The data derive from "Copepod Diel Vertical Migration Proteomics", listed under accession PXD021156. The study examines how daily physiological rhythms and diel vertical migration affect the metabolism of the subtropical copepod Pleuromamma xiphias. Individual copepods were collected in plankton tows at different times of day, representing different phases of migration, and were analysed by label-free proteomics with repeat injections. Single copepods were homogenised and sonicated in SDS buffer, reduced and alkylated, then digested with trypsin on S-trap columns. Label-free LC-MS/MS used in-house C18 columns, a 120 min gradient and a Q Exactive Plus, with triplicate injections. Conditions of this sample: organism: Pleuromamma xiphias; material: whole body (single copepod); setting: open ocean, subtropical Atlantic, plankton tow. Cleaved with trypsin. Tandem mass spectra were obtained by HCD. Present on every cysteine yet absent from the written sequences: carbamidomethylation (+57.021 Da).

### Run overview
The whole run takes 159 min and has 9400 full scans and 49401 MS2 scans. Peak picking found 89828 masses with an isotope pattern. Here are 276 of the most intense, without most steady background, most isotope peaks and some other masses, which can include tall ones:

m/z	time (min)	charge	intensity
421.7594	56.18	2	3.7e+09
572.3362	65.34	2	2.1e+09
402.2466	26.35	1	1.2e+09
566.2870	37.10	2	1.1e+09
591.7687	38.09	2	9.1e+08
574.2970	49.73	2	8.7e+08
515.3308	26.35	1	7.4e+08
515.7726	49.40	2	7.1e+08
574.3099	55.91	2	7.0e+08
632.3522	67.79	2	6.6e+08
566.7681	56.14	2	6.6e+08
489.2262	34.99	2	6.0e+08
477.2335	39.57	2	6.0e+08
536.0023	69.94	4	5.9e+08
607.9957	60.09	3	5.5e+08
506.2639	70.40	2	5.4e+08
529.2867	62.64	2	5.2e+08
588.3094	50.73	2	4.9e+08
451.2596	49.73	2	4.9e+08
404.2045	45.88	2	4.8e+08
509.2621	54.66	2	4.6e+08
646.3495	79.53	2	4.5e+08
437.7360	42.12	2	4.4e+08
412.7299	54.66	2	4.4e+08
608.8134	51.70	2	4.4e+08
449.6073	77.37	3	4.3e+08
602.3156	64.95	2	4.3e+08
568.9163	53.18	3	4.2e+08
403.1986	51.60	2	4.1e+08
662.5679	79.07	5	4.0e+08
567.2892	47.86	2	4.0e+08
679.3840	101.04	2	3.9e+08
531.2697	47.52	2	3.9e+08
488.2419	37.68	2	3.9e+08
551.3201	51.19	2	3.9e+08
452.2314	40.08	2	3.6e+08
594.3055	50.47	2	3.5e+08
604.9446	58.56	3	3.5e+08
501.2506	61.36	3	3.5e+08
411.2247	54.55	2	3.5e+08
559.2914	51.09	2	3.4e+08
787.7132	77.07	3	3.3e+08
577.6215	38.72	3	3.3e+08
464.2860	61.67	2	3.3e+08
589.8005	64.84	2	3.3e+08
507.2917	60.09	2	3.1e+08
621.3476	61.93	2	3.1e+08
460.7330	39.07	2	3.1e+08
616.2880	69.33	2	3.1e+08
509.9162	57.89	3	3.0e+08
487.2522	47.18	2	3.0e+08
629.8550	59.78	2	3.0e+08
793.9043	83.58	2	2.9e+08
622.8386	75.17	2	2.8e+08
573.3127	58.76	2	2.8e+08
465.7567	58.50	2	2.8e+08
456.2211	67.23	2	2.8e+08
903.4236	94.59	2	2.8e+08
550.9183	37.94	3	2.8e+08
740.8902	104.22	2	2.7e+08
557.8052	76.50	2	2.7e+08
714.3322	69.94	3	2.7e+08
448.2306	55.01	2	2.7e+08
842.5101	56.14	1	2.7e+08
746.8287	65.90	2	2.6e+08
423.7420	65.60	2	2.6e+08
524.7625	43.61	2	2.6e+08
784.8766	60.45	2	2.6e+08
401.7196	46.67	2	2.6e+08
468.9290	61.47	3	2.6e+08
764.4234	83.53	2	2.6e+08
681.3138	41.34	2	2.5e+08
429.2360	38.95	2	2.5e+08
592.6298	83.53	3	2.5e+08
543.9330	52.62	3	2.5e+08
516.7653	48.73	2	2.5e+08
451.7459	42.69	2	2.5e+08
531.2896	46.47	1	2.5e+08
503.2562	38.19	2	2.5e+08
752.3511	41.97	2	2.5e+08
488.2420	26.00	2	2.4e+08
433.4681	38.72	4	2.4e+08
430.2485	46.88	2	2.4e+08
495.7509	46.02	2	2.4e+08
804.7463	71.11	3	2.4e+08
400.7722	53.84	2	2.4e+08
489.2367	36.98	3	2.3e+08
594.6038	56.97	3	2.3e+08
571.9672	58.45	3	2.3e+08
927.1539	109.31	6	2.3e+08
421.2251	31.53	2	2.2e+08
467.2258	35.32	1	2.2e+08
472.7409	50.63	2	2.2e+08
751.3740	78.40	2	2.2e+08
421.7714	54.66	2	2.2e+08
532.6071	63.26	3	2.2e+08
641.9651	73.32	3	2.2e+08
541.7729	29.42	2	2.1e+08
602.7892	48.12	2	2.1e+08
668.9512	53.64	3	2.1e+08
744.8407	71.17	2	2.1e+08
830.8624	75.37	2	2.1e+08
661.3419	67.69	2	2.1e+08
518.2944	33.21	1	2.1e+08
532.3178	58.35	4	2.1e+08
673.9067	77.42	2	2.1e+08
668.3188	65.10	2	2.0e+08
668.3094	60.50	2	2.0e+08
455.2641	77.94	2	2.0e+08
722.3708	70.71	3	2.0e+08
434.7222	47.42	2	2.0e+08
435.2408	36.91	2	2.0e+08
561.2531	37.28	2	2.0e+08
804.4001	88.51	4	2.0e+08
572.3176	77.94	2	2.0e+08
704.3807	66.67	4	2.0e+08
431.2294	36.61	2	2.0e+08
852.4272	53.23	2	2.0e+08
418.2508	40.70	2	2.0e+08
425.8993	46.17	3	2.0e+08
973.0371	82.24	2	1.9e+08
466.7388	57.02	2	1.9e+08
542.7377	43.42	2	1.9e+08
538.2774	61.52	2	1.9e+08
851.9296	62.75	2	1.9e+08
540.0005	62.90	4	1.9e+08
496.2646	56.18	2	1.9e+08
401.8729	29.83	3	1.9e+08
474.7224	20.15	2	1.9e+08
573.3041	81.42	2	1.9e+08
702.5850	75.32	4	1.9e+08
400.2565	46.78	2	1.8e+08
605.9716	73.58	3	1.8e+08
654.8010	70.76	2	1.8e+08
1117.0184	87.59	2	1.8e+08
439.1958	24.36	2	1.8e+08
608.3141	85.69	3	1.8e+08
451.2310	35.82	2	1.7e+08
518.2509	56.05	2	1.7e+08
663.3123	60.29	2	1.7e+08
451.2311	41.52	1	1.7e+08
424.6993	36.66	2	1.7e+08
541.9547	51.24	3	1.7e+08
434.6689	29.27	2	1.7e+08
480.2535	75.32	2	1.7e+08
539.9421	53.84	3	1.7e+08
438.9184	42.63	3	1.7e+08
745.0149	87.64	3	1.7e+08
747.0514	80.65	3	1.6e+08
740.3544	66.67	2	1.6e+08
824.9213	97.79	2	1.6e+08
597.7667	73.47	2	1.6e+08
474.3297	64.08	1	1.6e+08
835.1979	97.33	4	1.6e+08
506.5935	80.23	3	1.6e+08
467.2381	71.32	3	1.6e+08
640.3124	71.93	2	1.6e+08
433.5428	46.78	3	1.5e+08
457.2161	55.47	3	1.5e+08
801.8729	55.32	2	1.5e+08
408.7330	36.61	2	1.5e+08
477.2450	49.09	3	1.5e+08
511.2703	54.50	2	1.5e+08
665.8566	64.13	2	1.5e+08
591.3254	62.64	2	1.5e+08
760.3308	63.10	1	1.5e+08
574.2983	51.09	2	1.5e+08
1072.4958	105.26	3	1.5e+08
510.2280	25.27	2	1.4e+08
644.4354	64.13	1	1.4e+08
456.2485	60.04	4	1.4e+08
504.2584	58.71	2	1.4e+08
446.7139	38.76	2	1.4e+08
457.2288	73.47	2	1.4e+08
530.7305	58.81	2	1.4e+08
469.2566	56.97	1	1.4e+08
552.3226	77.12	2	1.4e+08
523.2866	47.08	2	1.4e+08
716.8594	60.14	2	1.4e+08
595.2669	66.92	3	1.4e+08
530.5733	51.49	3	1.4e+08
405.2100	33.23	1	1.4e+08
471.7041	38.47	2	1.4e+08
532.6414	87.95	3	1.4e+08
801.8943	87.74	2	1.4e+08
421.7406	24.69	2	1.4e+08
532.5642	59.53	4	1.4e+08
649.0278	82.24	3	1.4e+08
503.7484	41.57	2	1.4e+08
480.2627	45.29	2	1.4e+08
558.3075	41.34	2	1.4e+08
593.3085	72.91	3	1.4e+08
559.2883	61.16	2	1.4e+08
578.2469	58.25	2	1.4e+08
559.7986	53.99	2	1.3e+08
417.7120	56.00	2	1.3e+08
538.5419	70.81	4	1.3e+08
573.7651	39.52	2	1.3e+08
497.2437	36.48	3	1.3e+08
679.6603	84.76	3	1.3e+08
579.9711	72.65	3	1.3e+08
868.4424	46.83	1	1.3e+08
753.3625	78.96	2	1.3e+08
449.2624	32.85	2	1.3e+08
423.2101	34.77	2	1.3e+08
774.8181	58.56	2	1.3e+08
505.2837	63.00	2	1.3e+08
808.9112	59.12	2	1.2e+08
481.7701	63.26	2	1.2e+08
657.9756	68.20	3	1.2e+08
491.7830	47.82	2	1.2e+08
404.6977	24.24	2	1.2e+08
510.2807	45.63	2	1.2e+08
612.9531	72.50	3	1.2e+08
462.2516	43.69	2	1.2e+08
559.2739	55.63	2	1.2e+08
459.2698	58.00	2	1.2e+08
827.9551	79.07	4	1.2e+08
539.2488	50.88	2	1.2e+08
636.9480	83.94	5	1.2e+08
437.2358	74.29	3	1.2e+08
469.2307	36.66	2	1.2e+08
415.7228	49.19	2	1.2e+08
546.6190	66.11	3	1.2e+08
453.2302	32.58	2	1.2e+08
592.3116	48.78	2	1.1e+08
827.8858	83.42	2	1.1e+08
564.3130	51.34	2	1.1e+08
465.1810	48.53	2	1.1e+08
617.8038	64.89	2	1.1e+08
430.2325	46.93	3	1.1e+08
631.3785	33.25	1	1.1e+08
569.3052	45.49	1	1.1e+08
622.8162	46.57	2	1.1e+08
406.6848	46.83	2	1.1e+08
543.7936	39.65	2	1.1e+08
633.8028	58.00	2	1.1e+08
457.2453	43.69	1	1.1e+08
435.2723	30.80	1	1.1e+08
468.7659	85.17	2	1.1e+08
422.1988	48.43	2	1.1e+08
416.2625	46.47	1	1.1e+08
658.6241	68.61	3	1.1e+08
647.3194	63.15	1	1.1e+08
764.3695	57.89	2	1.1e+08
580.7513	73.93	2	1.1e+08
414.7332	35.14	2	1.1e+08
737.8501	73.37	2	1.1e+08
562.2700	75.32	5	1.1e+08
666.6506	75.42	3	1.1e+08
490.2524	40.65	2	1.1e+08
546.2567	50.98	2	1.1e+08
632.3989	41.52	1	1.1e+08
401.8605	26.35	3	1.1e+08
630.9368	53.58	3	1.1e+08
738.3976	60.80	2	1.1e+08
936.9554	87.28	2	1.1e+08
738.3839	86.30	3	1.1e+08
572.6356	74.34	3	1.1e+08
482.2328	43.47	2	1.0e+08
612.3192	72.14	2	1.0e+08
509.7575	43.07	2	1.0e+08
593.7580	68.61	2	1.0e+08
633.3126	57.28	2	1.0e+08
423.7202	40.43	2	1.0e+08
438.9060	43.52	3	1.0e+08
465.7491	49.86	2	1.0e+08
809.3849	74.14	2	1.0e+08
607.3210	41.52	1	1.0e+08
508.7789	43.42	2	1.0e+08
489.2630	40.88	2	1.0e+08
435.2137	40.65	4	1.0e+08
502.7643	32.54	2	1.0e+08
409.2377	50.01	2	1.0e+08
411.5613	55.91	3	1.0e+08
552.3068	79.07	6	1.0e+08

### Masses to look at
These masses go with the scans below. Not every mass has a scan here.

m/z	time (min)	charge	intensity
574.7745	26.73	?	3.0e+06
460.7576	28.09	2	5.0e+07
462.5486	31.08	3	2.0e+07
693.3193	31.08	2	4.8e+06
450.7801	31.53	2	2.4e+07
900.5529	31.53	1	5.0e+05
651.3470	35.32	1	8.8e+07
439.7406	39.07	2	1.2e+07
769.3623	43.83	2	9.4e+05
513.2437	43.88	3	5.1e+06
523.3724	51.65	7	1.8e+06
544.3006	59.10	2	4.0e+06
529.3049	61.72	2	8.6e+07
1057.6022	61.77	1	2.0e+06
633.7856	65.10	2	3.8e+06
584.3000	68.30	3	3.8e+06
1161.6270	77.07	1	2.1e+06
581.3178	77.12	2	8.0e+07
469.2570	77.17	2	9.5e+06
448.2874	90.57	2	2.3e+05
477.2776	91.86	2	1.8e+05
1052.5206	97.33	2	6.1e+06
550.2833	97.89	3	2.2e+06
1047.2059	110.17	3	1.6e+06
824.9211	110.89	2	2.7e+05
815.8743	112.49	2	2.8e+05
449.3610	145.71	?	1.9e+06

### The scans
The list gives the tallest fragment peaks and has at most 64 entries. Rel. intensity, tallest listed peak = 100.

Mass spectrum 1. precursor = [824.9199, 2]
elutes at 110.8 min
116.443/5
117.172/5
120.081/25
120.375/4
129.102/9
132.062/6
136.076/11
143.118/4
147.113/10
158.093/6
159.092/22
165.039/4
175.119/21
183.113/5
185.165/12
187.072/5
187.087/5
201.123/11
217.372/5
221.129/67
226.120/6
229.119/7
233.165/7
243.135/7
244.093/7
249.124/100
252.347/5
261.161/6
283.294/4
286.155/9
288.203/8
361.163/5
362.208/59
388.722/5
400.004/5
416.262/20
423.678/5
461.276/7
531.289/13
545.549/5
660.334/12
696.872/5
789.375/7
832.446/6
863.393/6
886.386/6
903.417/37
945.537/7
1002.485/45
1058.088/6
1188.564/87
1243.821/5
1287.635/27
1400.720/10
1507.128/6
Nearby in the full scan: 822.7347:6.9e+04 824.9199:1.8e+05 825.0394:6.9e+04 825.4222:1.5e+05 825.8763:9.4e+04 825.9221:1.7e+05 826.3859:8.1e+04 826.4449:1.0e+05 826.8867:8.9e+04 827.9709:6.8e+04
Best candidate: TFLVWVNEEDQLR (prob. 0.99)
Peak annotations: 249.124 b2, 1188.564 y9, 221.129 a2, 362.208 b3, 1002.485 y8, 903.417 y7, 1287.635 y10, 120.081 imm(F), 159.092 imm(W), 175.119 y1, 416.262 y3, 531.289 y4, 660.334 y5, 1400.720 y11, 286.155 int(VW), 288.203 y2, 244.093 int(NE), 461.276 b4, 789.375 y6, 233.165 int(FL-CO), 158.093 y1-NH3, 886.386 y7-NH3, 261.161 int(FL)

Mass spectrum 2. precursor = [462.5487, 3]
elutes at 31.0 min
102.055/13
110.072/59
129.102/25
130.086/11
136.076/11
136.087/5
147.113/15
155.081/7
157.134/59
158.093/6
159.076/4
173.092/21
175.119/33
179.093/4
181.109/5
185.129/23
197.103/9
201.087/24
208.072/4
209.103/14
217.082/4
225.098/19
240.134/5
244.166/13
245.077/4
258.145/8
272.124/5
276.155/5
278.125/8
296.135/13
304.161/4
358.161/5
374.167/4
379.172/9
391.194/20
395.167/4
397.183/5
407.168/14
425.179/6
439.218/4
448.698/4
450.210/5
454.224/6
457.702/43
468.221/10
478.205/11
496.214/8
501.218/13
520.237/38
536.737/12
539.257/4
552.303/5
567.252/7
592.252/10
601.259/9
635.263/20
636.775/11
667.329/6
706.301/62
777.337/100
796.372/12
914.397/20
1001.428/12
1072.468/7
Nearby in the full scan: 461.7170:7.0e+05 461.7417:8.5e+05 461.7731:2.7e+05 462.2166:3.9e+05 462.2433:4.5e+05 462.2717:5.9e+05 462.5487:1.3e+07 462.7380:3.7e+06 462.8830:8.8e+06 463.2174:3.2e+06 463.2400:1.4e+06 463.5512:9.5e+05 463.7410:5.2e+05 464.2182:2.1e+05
Best candidate: LAEASHAADESER (prob. 0.99)
Peak annotations: 777.337 y7, 706.301 y6, 110.072 imm(H), 157.134 a2, 457.702 y8++, 520.237 y4, 175.119 y1, 201.087 int(AE), 185.129 b2, 173.092 int(AE-CO), 914.397 y8, 635.263 y5, 391.194 y3, 225.098 int(SH), 209.103 int(HA), 102.055 imm(E), 296.135 int(ASH), 501.218 y9++, 536.737 y10++, 1001.428 y9, 636.775 y12++, 592.252 y11-H2O++, 601.259 y11++, 197.103 int(SH-CO), 278.125 int(ASH-H2O), 1072.468 y10, 158.093 y1-NH3, 425.179 int(EASH), 272.124 int(AEA), 181.109 int(HA-CO), 358.161 y10+++, 395.167 int(HAAD), 374.167 y3-NH3, 245.077 int(DE), 304.161 y2, 217.082 int(ES), 448.698 y8-H2O++, 159.076 int(AS)

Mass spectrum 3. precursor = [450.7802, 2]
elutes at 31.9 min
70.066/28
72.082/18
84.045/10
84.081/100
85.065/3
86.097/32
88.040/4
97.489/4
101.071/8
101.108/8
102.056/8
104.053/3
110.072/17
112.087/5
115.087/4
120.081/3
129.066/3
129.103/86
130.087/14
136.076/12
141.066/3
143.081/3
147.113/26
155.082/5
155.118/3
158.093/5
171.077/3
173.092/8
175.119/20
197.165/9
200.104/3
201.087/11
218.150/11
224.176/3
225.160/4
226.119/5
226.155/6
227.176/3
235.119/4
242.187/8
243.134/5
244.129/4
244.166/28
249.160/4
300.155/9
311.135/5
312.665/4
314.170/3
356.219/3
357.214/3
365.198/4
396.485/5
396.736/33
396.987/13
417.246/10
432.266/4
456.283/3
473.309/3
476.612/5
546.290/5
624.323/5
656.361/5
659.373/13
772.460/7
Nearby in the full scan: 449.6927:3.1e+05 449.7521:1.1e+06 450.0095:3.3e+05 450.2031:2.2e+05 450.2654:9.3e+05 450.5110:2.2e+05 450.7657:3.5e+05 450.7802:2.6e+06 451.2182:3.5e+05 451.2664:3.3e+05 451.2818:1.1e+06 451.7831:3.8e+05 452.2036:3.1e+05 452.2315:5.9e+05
Best candidate: KLLEAQAK (prob. 0.98)
Peak annotations: 84.081 imm(K-NH3), 129.103 y1-H2O, 86.097 imm(L/I), 147.113 y1, 130.087 y1-NH3, 659.373 y6, 218.150 y2, 417.246 y4, 84.045 imm(E-H2O), 101.108 a1, 102.056 imm(E), 242.187 b2, 101.071 imm(Q), 772.460 y7, 546.290 y5, 225.160 b2-NH3, 314.170 int(LEA), 224.176 b2-H2O, 356.219 int(LLE)

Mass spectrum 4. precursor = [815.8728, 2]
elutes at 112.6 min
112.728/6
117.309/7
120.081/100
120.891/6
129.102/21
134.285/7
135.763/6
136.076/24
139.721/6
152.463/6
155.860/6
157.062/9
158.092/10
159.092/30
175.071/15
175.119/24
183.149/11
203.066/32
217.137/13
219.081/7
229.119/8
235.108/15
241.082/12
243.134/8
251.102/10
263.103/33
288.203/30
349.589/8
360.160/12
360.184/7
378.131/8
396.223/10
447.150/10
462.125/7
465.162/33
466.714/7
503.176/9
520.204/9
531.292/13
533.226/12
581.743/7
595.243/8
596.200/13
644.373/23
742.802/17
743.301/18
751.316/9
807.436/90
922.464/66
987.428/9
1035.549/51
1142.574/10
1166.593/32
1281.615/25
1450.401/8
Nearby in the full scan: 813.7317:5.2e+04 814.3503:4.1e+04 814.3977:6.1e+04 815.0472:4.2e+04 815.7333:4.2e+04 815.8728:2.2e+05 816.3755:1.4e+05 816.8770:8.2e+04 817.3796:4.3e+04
Best candidate: SDFDMLDYLNELR (prob. 0.99)
Peak annotations: 120.081 imm(F), 807.436 y6, 922.464 y7, 1035.549 y8, 263.103 int(DF), 465.162 b4, 1166.593 y9, 203.066 b2, 288.203 y2, 1281.615 y10, 175.119 y1, 136.076 imm(Y), 644.373 y5, 175.071 a2, 235.108 int(DF-CO), 531.292 y4, 596.200 b5, 360.160 int(DML), 447.150 b4-H2O, 158.092 y1-NH3, 243.134 int(EL), 229.119 int(LD), 378.131 int(DFD)

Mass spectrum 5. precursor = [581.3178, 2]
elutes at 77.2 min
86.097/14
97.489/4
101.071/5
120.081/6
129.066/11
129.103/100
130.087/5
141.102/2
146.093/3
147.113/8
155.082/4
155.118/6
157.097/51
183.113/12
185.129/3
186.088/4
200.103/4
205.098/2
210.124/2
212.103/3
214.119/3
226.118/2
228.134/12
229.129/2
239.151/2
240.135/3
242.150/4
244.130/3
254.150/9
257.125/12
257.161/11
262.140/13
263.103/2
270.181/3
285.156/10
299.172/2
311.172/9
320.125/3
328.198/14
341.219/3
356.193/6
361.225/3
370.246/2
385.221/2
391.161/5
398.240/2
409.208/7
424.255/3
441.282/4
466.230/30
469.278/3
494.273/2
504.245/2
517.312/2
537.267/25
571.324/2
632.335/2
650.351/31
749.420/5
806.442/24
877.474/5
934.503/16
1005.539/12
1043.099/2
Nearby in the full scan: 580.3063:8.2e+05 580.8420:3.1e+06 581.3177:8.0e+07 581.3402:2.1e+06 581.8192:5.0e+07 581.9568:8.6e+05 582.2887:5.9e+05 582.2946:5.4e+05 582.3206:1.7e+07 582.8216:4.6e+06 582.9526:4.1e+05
Best candidate: GVAGAGVLAGFDK (prob. 0.99)
Peak annotations: 129.103 a2, 157.097 b2, 650.351 y6, 466.230 y4, 537.267 y5, 806.442 y8, 934.503 y10, 328.198 a5, 86.097 imm(L/I), 262.140 y2, 257.125 int(AGAG), 1005.539 y11, 228.134 b3, 129.066 int(AG), 257.161 a4, 285.156 b4, 147.113 y1, 409.208 y3, 356.193 b5, 120.081 imm(F), 877.474 y9, 391.161 int(AGFD), 749.420 y7, 101.071 int(AG-CO), 130.087 y1-NH3, 186.088 int(GAG), 200.103 int(AGA), 242.150 int(LAG), 244.130 y2-H2O, 185.129 int(LA), 270.181 int(GVL), 341.219 int(AGVL), 320.125 int(GFD), 299.172 int(VAGA), 632.335 y6-H2O, 205.098 int(GF), 263.103 int(FD), 494.273 b7-H2O, 210.124 b3-H2O

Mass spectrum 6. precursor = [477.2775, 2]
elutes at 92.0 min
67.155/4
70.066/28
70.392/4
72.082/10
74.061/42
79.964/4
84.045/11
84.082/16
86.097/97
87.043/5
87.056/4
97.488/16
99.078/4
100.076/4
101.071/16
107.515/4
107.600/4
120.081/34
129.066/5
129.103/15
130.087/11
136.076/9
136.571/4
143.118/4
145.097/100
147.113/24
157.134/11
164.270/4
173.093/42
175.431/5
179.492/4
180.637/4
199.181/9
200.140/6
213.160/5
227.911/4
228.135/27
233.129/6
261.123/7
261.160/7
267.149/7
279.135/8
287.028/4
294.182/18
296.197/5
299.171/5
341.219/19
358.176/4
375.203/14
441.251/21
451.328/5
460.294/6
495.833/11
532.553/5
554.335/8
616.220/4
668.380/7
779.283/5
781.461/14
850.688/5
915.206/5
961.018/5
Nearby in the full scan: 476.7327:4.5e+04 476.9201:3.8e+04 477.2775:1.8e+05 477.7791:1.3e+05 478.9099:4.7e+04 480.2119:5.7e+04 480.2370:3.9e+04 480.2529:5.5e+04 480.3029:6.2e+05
Best candidate: TALNLFFK (prob. 0.95)
Peak annotations: 145.097 a2, 86.097 imm(L/I), 173.093 b2, 74.061 a1, 120.081 imm(F), 228.135 int(LN), 147.113 y1, 441.251 y3, 341.219 int(LNL), 294.182 y2, 84.082 imm(K-NH3), 129.103 y1-H2O, 375.203 int(NLF), 781.461 y6, 130.087 y1-NH3, 554.335 y4, 668.380 y5, 261.160 int(LF), 200.140 int(LN-CO), 299.171 int(ALN), 87.056 imm(N)

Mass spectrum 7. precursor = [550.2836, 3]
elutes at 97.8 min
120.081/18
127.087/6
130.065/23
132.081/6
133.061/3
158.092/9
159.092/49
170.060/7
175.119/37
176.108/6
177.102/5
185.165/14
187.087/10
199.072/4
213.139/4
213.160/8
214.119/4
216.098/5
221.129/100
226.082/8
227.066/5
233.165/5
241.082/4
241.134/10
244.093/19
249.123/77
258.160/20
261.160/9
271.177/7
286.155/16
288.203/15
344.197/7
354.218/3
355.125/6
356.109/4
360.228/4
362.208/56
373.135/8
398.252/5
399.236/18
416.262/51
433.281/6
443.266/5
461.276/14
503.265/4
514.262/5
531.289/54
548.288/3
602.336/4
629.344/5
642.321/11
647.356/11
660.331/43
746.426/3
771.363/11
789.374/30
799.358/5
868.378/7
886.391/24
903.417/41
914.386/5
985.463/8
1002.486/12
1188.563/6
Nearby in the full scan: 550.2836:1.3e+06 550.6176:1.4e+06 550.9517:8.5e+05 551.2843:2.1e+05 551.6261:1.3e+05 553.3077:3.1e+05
Same neutral mass as scan 1, in a different charge state, but 13 min earlier. The peaks in common include scan 1's y2, y3, y4, y5, y6, y7, y8 and y9.
Best candidate: TFLVWVNEEDQLR (prob. 0.99)
Peak annotations: 221.129 a2, 249.123 b2, 362.208 b3, 531.289 y4, 416.262 y3, 159.092 imm(W), 660.331 y5, 903.417 y7, 175.119 y1, 789.374 y6, 886.391 y7-NH3, 258.160 int(VW-CO), 244.093 int(NE), 399.236 y3-NH3, 120.081 imm(F), 286.155 int(VW), 288.203 y2, 185.165 int(LV-CO), 461.276 b4, 1002.486 y8, 771.363 y6-H2O, 642.321 y5-H2O, 647.356 b5, 261.160 int(FL), 158.092 y1-NH3, 226.082 int(NE-H2O), 213.160 int(LV), 985.463 y8-NH3, 373.135 int(NEE), 344.197 b3-H2O, 271.177 y2-NH3, 433.281 a4, 355.125 int(NEE-H2O), 1188.563 y9, 216.098 int(NE-CO), 233.165 int(FL-CO), 514.262 y4-NH3, 629.344 b5-H2O, 443.266 b4-H2O, 398.252 y3-H2O, 214.119 int(VN), 360.228 int(FLV), 746.426 b6

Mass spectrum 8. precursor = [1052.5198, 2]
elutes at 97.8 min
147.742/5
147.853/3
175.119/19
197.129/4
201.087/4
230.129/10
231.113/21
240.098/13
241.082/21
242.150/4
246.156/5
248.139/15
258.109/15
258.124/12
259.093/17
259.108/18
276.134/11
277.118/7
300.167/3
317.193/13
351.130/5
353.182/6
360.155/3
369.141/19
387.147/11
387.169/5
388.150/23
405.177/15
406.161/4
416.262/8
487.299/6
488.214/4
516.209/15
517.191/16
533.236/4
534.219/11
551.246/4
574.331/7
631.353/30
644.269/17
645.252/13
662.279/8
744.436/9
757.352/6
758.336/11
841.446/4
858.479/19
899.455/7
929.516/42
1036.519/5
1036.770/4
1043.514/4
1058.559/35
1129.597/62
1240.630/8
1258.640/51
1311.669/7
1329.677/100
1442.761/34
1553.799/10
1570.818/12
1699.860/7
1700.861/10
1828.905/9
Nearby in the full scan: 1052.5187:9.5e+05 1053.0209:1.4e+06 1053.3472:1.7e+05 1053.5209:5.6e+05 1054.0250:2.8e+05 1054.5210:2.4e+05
Best candidate: unassigned

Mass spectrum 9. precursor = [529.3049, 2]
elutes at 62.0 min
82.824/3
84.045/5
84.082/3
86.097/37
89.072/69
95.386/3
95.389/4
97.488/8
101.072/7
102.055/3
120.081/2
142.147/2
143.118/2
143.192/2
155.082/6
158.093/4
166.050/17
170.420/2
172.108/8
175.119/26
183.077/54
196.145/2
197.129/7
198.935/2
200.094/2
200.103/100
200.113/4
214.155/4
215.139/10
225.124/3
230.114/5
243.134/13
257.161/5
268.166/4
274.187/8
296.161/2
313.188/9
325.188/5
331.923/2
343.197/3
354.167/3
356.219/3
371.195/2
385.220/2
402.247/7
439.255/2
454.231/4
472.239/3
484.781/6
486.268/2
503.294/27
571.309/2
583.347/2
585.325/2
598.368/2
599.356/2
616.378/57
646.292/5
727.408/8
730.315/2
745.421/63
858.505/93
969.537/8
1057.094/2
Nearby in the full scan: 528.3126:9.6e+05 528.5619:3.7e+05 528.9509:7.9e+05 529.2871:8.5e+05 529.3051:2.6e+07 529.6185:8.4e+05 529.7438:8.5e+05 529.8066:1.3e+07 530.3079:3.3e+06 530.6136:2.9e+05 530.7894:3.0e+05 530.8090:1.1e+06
Best candidate: AQLELTQVR (prob. 0.99)
Peak annotations: 200.103 b2, 858.505 y7, 745.421 y6, 616.378 y5, 183.077 b2-NH3, 86.097 imm(L/I), 503.294 y4, 175.119 y1, 243.134 int(LE), 215.139 int(LT), 313.188 b3, 969.537 y8-NH3, 274.187 y2, 727.408 y6-H2O, 172.108 a2, 402.247 y3, 101.072 imm(Q), 197.129 int(LT-H2O), 484.781 y8-H2O++, 84.045 imm(E-H2O), 325.188 int(LTQ-H2O), 230.114 int(TQ), 257.161 y2-NH3, 158.093 y1-NH3, 102.055 imm(E), 356.219 int(LEL), 225.124 int(LE-H2O), 343.197 int(LTQ), 472.239 int(ELTQ), 598.368 y5-H2O, 486.268 y4-NH3, 599.356 y5-NH3, 385.220 y3-NH3, 371.195 int(QLE), 296.161 b3-NH3

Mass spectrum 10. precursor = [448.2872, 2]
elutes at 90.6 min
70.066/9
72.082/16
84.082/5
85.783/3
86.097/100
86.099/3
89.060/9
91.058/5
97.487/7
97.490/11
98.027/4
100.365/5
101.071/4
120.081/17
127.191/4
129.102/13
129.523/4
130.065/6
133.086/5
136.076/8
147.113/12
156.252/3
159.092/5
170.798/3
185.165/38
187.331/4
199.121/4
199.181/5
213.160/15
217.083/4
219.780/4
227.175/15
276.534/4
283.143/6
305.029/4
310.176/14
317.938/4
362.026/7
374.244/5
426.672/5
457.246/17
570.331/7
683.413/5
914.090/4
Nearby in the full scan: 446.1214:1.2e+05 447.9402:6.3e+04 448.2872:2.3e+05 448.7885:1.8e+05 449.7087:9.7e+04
Best candidate: IVILFYK (prob. 0.85)
Peak annotations: 86.097 imm(L/I), 185.165 a2, 457.246 y3, 120.081 imm(F), 72.082 imm(V), 213.160 b2, 227.175 int(IL), 310.176 y2, 129.102 y1-H2O, 147.113 y1, 136.076 imm(Y), 570.331 y4, 683.413 y5, 199.181 int(IL-CO), 374.244 int(ILF), 84.082 imm(K-NH3)

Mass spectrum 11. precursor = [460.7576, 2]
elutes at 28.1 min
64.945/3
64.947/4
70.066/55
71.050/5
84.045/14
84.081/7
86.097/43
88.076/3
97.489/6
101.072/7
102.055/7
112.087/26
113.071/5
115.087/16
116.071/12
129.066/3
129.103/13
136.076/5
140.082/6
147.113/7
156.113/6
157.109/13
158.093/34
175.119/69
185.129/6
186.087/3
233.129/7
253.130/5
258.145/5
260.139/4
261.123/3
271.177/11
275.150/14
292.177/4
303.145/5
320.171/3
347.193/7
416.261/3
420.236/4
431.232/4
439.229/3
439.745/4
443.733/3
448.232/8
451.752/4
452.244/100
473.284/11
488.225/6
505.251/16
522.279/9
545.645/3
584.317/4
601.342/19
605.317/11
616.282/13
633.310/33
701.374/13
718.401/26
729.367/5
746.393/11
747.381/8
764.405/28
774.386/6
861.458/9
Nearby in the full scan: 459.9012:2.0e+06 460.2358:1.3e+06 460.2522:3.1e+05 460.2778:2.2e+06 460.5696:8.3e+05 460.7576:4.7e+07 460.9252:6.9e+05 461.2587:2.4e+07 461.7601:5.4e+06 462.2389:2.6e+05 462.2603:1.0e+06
Best candidate: RYQGQLR (prob. 0.50) / RYQQGLR (prob. 0.20)
These differ by one swap of neighbours.
Peak annotations, taking the likeliest candidate: 452.244 precursor-NH3++, 175.119 y1, 86.097 imm(L/I), 158.093 y1-NH3, 633.310 b5, 764.405 y6, 112.087 imm(R-NH3), 718.401 a6, 601.342 y5, 505.251 b4, 84.045 imm(Q-NH3), 616.282 b5-NH3, 157.109 y1-H2O, 473.284 y4, 746.393 b6, 605.317 a5, 271.177 y2-NH3, 448.232 b3, 747.381 y6-NH3, 101.072 imm(Q), 488.225 b4-NH3, 303.145 b2-NH3, 253.130 b4++, 136.076 imm(Y), 729.367 b6-NH3, 420.236 a3, 584.317 y5-NH3, 292.177 a2, 451.752 precursor-H2O++, 320.171 b2, 186.087 int(QG), 416.261 y3

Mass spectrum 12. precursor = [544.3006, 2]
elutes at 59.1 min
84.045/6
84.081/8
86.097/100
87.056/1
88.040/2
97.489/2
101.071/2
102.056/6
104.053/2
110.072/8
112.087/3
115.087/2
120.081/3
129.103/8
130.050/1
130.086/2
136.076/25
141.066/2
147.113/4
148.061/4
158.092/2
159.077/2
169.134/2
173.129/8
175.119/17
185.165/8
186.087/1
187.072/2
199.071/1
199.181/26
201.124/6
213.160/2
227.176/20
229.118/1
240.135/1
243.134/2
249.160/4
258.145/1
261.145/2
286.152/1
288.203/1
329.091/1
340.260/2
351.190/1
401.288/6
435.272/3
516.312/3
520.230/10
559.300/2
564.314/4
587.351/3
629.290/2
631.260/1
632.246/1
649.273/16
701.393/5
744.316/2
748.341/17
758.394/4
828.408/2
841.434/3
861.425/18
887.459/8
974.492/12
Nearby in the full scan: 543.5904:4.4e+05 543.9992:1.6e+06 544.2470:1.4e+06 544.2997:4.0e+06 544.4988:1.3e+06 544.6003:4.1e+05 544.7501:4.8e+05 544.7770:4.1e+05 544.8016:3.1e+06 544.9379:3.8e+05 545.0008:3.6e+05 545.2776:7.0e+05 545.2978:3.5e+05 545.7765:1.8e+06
Best candidate: LIIVEGCQR (prob. 0.95)
Peak annotations: 86.097 imm(L/I), 199.181 a2, 227.176 b2, 861.425 y7, 175.119 y1, 748.341 y6, 649.273 y5, 520.230 y4, 185.165 int(IV-CO), 201.124 int(VE-CO), 102.056 imm(E), 84.045 imm(E-H2O), 112.087 imm(R-NH3), 158.092 y1-NH3, 101.071 imm(Q), 213.160 int(IV), 340.260 b3, 187.072 int(EG), 159.077 int(EG-CO), 631.260 y5-H2O, 286.152 y2-NH3, 632.246 y5-NH3, 229.118 int(VE)

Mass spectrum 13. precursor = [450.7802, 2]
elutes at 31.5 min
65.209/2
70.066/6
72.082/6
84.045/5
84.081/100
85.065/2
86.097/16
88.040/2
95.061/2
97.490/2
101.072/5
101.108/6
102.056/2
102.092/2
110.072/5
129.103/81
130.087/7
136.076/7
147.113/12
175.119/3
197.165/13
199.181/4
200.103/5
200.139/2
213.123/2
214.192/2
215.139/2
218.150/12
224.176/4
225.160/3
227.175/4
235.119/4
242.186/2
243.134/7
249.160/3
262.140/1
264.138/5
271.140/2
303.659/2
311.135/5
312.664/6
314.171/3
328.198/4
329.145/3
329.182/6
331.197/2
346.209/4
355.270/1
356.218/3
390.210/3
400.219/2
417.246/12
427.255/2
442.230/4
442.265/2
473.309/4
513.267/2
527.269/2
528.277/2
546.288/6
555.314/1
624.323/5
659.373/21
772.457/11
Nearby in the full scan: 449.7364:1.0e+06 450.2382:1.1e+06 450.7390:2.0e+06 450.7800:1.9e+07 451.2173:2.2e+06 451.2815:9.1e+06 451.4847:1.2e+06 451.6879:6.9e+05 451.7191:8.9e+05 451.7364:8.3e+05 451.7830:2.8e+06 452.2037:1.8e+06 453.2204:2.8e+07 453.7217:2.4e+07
The same precursor as scan 3 and at about the same time. The peaks in common include that scan's b2, y1, y2, y4, y5, y6 and y7.
Best candidate: KLLEAQAK (prob. 0.99)
Peak annotations: 84.081 imm(K-NH3), 129.103 y1-H2O, 659.373 y6, 86.097 imm(L/I), 417.246 y4, 147.113 y1, 218.150 y2, 772.457 y7, 130.087 y1-NH3, 546.288 y5, 101.108 a1, 329.182 y3-NH3, 101.072 imm(Q), 311.135 int(EAQ-H2O), 84.045 imm(E-H2O), 328.198 y3-H2O, 224.176 b2-H2O, 346.209 y3, 442.230 int(LEAQ), 329.145 int(EAQ), 314.171 int(LEA), 225.160 b2-NH3, 356.218 int(LLE), 242.186 b2, 442.265 precursor-NH3++, 200.139 y2-H2O, 528.277 y5-H2O, 271.140 int(AQA), 400.219 y4-NH3, 102.056 imm(E), 214.192 a2, 427.255 int(LLEA), 355.270 b3

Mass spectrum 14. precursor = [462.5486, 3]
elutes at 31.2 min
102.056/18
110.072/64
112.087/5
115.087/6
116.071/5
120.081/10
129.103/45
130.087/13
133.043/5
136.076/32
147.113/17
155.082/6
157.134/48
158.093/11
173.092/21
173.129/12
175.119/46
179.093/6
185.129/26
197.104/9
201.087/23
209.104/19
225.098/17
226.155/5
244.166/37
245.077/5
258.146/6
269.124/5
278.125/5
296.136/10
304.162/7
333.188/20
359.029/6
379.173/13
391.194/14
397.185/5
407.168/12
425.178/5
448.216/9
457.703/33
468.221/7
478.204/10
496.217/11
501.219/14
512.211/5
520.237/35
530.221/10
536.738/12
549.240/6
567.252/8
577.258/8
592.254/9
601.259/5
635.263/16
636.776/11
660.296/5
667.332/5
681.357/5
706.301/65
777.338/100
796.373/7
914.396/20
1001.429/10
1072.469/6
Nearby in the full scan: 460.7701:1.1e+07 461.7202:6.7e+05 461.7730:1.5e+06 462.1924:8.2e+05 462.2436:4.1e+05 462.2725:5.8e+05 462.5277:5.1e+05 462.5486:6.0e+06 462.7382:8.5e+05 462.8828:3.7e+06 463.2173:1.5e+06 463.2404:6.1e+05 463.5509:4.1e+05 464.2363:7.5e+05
The same precursor as scan 2 and at about the same time. The peaks in common include scan 2's y8, y8++, y9, y9++, y10, y10++, y11++ and y12++.
Best candidate: LAEASHAADESER (prob. 0.99)
Peak annotations: 777.338 y7, 706.301 y6, 110.072 imm(H), 157.134 a2, 175.119 y1, 520.237 y4, 457.703 y8++, 185.129 b2, 201.087 int(AE), 173.092 int(AE-CO), 914.396 y8, 209.104 int(HA), 102.056 imm(E), 225.098 int(SH), 635.263 y5, 391.194 y3, 501.219 y9++, 536.738 y10++, 158.093 y1-NH3, 636.776 y12++, 1001.429 y9, 296.136 int(ASH), 592.254 y11-H2O++, 197.104 int(SH-CO), 304.162 y2, 1072.469 y10, 278.125 int(ASH-H2O), 601.259 y11++, 425.178 int(EASH), 112.087 imm(R-NH3), 245.077 int(DE)

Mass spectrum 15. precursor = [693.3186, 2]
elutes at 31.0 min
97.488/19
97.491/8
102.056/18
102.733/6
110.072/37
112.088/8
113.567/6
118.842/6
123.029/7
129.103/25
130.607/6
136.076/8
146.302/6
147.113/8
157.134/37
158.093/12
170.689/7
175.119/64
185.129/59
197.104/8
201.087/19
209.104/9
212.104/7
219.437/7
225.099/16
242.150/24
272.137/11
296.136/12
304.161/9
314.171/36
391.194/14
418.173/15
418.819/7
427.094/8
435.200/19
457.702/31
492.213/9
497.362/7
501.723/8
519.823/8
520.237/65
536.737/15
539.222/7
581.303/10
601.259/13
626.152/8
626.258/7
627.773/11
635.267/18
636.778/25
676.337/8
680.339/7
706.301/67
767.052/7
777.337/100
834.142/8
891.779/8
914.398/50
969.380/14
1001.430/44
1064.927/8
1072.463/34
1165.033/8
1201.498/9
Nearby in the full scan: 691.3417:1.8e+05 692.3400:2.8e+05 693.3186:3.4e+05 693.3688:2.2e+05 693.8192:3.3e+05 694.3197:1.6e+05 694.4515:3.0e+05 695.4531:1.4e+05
Same neutral mass as scan 14, at another charge and at about the same time. Recurring here: that scan's y7, y8, y8++, y9, y10, y10++, y11++ and y12++.
Best candidate: LAEASHAADESER (prob. 0.99)
Peak annotations: 777.337 y7, 706.301 y6, 520.237 y4, 175.119 y1, 185.129 b2, 914.398 y8, 1001.430 y9, 110.072 imm(H), 157.134 a2, 314.171 b3, 1072.463 y10, 457.702 y8++, 636.778 y12++, 201.087 int(AE), 635.267 y5, 102.056 imm(E), 225.099 int(SH), 536.737 y10++, 391.194 y3, 601.259 y11++, 296.136 int(ASH), 158.093 y1-NH3, 627.773 y12-H2O++, 492.213 y9-H2O++, 304.161 y2, 209.104 int(HA), 112.088 imm(R-NH3), 197.104 int(SH-CO), 680.339 b7

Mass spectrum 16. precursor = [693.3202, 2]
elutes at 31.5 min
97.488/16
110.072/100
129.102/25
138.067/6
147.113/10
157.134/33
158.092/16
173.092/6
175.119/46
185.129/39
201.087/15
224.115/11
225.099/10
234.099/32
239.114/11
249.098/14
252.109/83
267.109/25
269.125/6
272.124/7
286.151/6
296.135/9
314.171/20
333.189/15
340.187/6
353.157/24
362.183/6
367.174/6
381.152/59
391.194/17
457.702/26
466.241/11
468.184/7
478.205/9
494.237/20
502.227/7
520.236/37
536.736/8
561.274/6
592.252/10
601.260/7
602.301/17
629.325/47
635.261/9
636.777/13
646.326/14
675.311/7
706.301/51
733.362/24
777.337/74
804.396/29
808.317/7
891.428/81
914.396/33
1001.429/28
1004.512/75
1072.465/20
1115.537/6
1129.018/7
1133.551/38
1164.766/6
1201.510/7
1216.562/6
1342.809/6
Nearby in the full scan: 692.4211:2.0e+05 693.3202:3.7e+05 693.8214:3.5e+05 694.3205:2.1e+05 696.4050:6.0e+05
The same neutral mass as scan 2, at another charge and at about the same time. Shared peaks include scan 2's y7, y8, y8++, y9, y10, y10++, y11++ and y12++.
Best candidate: LAEASHAADESER (prob. 0.99)
Peak annotations: 110.072 imm(H), 777.337 y7, 706.301 y6, 175.119 y1, 185.129 b2, 520.236 y4, 914.396 y8, 157.134 a2, 1001.429 y9, 457.702 y8++, 733.362 b8-H2O, 314.171 b3, 1072.465 y10, 391.194 y3, 158.092 y1-NH3, 201.087 int(AE), 636.777 y12++, 592.252 y11-H2O++, 225.099 int(SH), 635.261 y5, 296.135 int(ASH), 536.736 y10++, 1201.510 y11, 601.260 y11++, 272.124 int(AEA), 502.227 y4-H2O, 367.174 int(ASHA), 173.092 int(AE-CO), 286.151 y2-H2O

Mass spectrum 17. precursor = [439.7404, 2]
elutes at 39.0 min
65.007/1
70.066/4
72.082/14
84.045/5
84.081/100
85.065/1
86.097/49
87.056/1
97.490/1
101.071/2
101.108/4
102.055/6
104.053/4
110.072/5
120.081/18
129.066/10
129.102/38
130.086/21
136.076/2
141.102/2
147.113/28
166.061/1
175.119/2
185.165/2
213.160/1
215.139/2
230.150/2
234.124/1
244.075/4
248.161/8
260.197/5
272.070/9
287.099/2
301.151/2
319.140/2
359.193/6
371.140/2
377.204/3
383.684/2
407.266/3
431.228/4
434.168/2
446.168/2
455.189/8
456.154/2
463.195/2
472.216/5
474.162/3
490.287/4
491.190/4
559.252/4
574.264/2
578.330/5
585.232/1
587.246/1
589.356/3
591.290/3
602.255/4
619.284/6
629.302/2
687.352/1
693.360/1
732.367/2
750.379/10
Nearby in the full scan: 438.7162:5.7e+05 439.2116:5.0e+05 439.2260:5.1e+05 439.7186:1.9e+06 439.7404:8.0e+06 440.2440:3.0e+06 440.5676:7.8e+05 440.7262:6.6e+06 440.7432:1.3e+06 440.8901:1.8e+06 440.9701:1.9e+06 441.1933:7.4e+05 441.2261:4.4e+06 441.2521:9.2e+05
Best candidate: KGDGNFLK (prob. 0.99)
Peak annotations: 84.081 imm(K-NH3), 86.097 imm(L/I), 129.102 y1-H2O, 147.113 y1, 130.086 y1-NH3, 120.081 imm(F), 750.379 y7, 455.189 b5-NH3, 619.284 b6, 260.197 y2, 578.330 y5, 472.216 b5, 602.255 b6-NH3, 431.228 precursor-NH3++, 101.108 a1, 591.290 a6, 407.266 y3, 287.099 int(DGN), 319.140 int(GNF), 301.151 b3, 732.367 b7, 434.168 int(DGNF), 87.056 imm(N), 693.360 y6

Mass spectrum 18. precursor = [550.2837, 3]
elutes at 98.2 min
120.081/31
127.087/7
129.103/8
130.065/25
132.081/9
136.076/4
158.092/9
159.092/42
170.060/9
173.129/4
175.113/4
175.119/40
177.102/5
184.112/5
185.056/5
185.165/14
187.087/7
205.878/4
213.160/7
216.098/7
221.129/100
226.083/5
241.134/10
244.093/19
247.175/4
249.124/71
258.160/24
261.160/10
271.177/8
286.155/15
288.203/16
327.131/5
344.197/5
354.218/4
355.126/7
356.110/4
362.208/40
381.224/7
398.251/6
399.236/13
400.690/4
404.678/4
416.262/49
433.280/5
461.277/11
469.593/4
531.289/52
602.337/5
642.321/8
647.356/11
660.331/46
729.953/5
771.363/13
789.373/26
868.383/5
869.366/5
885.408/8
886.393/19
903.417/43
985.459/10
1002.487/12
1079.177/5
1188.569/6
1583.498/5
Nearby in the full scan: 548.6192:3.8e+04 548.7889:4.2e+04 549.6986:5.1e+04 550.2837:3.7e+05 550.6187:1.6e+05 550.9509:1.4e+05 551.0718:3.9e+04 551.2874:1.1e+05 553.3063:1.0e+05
The same precursor as scan 7 and at about the same time. Shared peaks include that scan's y2, y3, y4, y5, y6, y7, y8 and y9.
Best candidate: TFLVWVNEEDQLR (prob. 0.99)
Peak annotations: 221.129 a2, 249.124 b2, 531.289 y4, 416.262 y3, 660.331 y5, 903.417 y7, 159.092 imm(W), 362.208 b3, 175.119 y1, 120.081 imm(F), 789.373 y6, 258.160 int(VW-CO), 244.093 int(NE), 886.393 y7-NH3, 288.203 y2, 286.155 int(VW), 185.165 int(LV-CO), 771.363 y6-H2O, 399.236 y3-NH3, 1002.487 y8, 647.356 b5, 461.277 b4, 985.459 y8-NH3, 261.160 int(FL), 158.092 y1-NH3, 271.177 y2-NH3, 885.408 y7-H2O, 642.321 y5-H2O, 216.098 int(NE-CO), 213.160 int(LV), 1188.569 y9, 398.251 y3-H2O, 433.280 a4, 344.197 b3-H2O, 226.083 int(NE-H2O)

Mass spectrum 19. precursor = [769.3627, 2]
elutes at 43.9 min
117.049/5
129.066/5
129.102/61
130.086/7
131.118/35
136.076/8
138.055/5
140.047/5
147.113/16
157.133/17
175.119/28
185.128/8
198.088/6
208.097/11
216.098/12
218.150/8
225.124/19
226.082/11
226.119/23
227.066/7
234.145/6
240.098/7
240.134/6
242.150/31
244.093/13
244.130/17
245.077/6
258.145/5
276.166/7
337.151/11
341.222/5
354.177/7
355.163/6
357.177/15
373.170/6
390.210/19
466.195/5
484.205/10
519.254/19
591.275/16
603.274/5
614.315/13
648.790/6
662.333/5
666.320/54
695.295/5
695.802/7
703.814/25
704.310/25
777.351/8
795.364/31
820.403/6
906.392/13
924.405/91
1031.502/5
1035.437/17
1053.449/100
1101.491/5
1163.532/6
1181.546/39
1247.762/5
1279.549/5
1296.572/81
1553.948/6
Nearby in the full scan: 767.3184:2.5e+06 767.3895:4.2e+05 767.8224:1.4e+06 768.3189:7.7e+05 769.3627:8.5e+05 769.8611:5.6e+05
Best candidate: VQEKEEEFENTR (prob. 0.99)
Peak annotations: 1053.449 y8, 924.405 y7, 666.320 y5, 1181.546 y9, 795.364 y6, 175.119 y1, 390.210 y3, 519.254 y4, 1035.437 y8-H2O, 591.275 y9++, 357.177 b3, 906.392 y7-H2O, 614.315 b5, 244.093 int(EN), 216.098 int(NT), 226.082 int(EN-H2O), 777.351 y6-H2O, 276.166 y2, 240.134 int(EK-H2O), 198.088 int(NT-H2O), 1163.532 y9-H2O, 258.145 int(EK)

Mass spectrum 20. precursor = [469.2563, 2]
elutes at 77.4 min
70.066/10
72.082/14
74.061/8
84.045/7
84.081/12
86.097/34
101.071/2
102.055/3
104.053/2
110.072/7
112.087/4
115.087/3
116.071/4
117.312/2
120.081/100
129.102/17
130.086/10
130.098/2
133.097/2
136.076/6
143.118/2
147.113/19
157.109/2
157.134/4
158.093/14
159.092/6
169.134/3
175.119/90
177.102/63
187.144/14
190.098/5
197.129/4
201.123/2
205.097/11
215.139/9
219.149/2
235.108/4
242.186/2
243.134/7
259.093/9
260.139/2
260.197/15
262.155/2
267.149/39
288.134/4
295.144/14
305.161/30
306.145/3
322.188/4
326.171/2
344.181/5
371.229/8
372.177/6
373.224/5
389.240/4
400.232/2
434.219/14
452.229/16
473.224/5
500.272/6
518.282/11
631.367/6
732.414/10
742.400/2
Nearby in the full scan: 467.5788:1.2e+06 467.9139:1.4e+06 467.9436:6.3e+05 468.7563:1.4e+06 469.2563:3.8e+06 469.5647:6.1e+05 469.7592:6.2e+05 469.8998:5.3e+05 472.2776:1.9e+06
Best candidate: no peptide assigned

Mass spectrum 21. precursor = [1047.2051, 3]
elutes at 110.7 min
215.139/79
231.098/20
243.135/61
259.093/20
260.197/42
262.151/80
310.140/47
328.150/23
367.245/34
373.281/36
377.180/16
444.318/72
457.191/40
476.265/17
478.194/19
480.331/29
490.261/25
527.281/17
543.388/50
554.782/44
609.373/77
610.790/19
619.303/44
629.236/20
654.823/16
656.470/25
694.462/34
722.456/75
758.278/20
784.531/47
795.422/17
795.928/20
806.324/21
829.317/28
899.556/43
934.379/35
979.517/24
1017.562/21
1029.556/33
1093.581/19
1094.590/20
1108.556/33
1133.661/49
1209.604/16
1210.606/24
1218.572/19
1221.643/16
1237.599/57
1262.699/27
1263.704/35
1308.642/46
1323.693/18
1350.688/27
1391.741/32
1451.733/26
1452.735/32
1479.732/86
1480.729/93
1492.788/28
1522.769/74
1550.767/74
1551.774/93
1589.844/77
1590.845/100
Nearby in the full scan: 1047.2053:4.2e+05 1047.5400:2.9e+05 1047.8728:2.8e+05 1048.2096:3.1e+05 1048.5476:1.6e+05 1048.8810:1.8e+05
Best candidate: no peptide assigned

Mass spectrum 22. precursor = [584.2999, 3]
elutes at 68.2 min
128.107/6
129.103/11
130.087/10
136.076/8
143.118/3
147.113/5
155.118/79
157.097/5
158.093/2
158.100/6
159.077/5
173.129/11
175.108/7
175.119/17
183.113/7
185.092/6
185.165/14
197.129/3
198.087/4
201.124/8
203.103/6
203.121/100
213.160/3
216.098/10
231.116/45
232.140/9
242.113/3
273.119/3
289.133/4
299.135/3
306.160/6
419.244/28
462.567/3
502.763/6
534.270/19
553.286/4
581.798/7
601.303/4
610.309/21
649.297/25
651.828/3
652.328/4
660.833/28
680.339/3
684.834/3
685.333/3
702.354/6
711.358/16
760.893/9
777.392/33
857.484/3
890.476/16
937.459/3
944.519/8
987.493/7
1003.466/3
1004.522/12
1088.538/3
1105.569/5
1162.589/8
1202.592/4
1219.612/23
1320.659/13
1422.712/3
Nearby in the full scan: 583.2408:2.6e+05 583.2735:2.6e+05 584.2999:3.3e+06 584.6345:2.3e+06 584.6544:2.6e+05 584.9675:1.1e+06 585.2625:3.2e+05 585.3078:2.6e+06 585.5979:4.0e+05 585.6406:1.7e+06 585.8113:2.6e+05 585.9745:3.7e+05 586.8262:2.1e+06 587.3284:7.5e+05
Best candidate: VMVTTGGTNLKDDIMR (prob. 0.99)
Peak annotations: 203.121 a2, 231.116 b2, 777.392 y6, 419.244 y3, 660.833 y12++, 649.297 y5, 1219.612 y11, 610.309 y11++, 534.270 y4, 175.119 y1, 711.358 y13++, 890.476 y7, 1320.659 y12, 1004.522 y8, 173.129 int(VT-CO), 216.098 int(TN), 760.893 y14++, 201.124 int(VT), 1162.589 y10, 581.798 y10++, 987.493 y8-NH3, 183.113 int(VT-H2O), 175.108 int(TT-CO), 185.092 int(TT-H2O), 502.763 y8++, 306.160 y2, 702.354 y13-H2O++, 203.103 int(TT), 159.077 int(TG), 1105.569 y9, 1202.592 y11-NH3, 652.328 y12-H2O++ M+1, 553.286 y9++, 289.133 y2-NH3, 601.303 y11-H2O++, 198.087 int(TN-H2O), 651.828 y12-H2O++, 273.119 int(GTN), 1088.538 y9-NH3, 158.093 y1-NH3

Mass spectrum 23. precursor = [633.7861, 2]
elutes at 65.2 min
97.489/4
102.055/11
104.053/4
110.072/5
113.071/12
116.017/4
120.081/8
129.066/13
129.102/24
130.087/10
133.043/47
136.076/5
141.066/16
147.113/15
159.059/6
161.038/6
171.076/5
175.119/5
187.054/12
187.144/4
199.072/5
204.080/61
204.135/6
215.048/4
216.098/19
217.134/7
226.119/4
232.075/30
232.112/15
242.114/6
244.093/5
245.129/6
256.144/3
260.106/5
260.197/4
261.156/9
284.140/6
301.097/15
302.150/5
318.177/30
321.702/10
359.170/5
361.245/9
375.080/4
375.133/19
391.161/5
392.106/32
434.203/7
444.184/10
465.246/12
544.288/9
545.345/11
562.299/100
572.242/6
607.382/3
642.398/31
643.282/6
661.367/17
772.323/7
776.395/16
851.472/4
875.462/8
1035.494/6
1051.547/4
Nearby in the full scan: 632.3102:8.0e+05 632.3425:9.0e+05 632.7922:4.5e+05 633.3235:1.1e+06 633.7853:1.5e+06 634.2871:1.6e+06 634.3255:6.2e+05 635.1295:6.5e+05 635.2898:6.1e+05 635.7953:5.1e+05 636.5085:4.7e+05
Best candidate: CACVDVPFGGGK (prob. 0.99)
Peak annotations: 562.299 y6, 204.080 a2, 133.043 a1, 392.106 b3, 232.075 b2, 318.177 y4, 129.102 y1-H2O, 375.133 int(CVD), 661.367 y7, 776.395 y8, 147.113 y1, 232.112 int(CV-CO), 465.246 y5, 130.087 y1-NH3, 261.156 y3, 875.462 y9, 120.081 imm(F), 217.134 int(PF-CO), 245.129 int(PF), 1035.494 y10, 204.135 y2, 359.170 int(PFGG), 260.106 int(CV), 302.150 int(PFG)

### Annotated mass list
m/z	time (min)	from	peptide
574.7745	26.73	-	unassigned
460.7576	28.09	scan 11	RYQGQLR (uncertain)
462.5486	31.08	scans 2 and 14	LAEASHAADESER
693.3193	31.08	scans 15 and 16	LAEASHAADESER
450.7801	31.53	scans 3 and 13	KLLEAQAK
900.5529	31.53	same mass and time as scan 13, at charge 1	KLLEAQAK
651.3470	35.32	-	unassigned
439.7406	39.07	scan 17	KGDGNFLK
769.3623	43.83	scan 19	VQEKEEEFENTR
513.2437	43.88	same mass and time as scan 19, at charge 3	VQEKEEEFENTR
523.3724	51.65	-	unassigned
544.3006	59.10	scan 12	LIIVEGCQR
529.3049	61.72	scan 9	AQLELTQVR
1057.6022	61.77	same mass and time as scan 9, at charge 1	AQLELTQVR
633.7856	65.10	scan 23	CACVDVPFGGGK
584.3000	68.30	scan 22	VMVTTGGTNLKDDIMR
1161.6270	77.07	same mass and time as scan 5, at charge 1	GVAGAGVLAGFDK
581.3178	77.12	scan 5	GVAGAGVLAGFDK
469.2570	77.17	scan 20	unassigned
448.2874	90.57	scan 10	IVILFYK
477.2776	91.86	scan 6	TALNLFFK
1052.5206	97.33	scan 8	unassigned
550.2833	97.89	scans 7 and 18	TFLVWVNEEDQLR
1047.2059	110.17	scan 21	unassigned
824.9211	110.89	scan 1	TFLVWVNEEDQLR
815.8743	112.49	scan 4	SDFDMLDYLNELR
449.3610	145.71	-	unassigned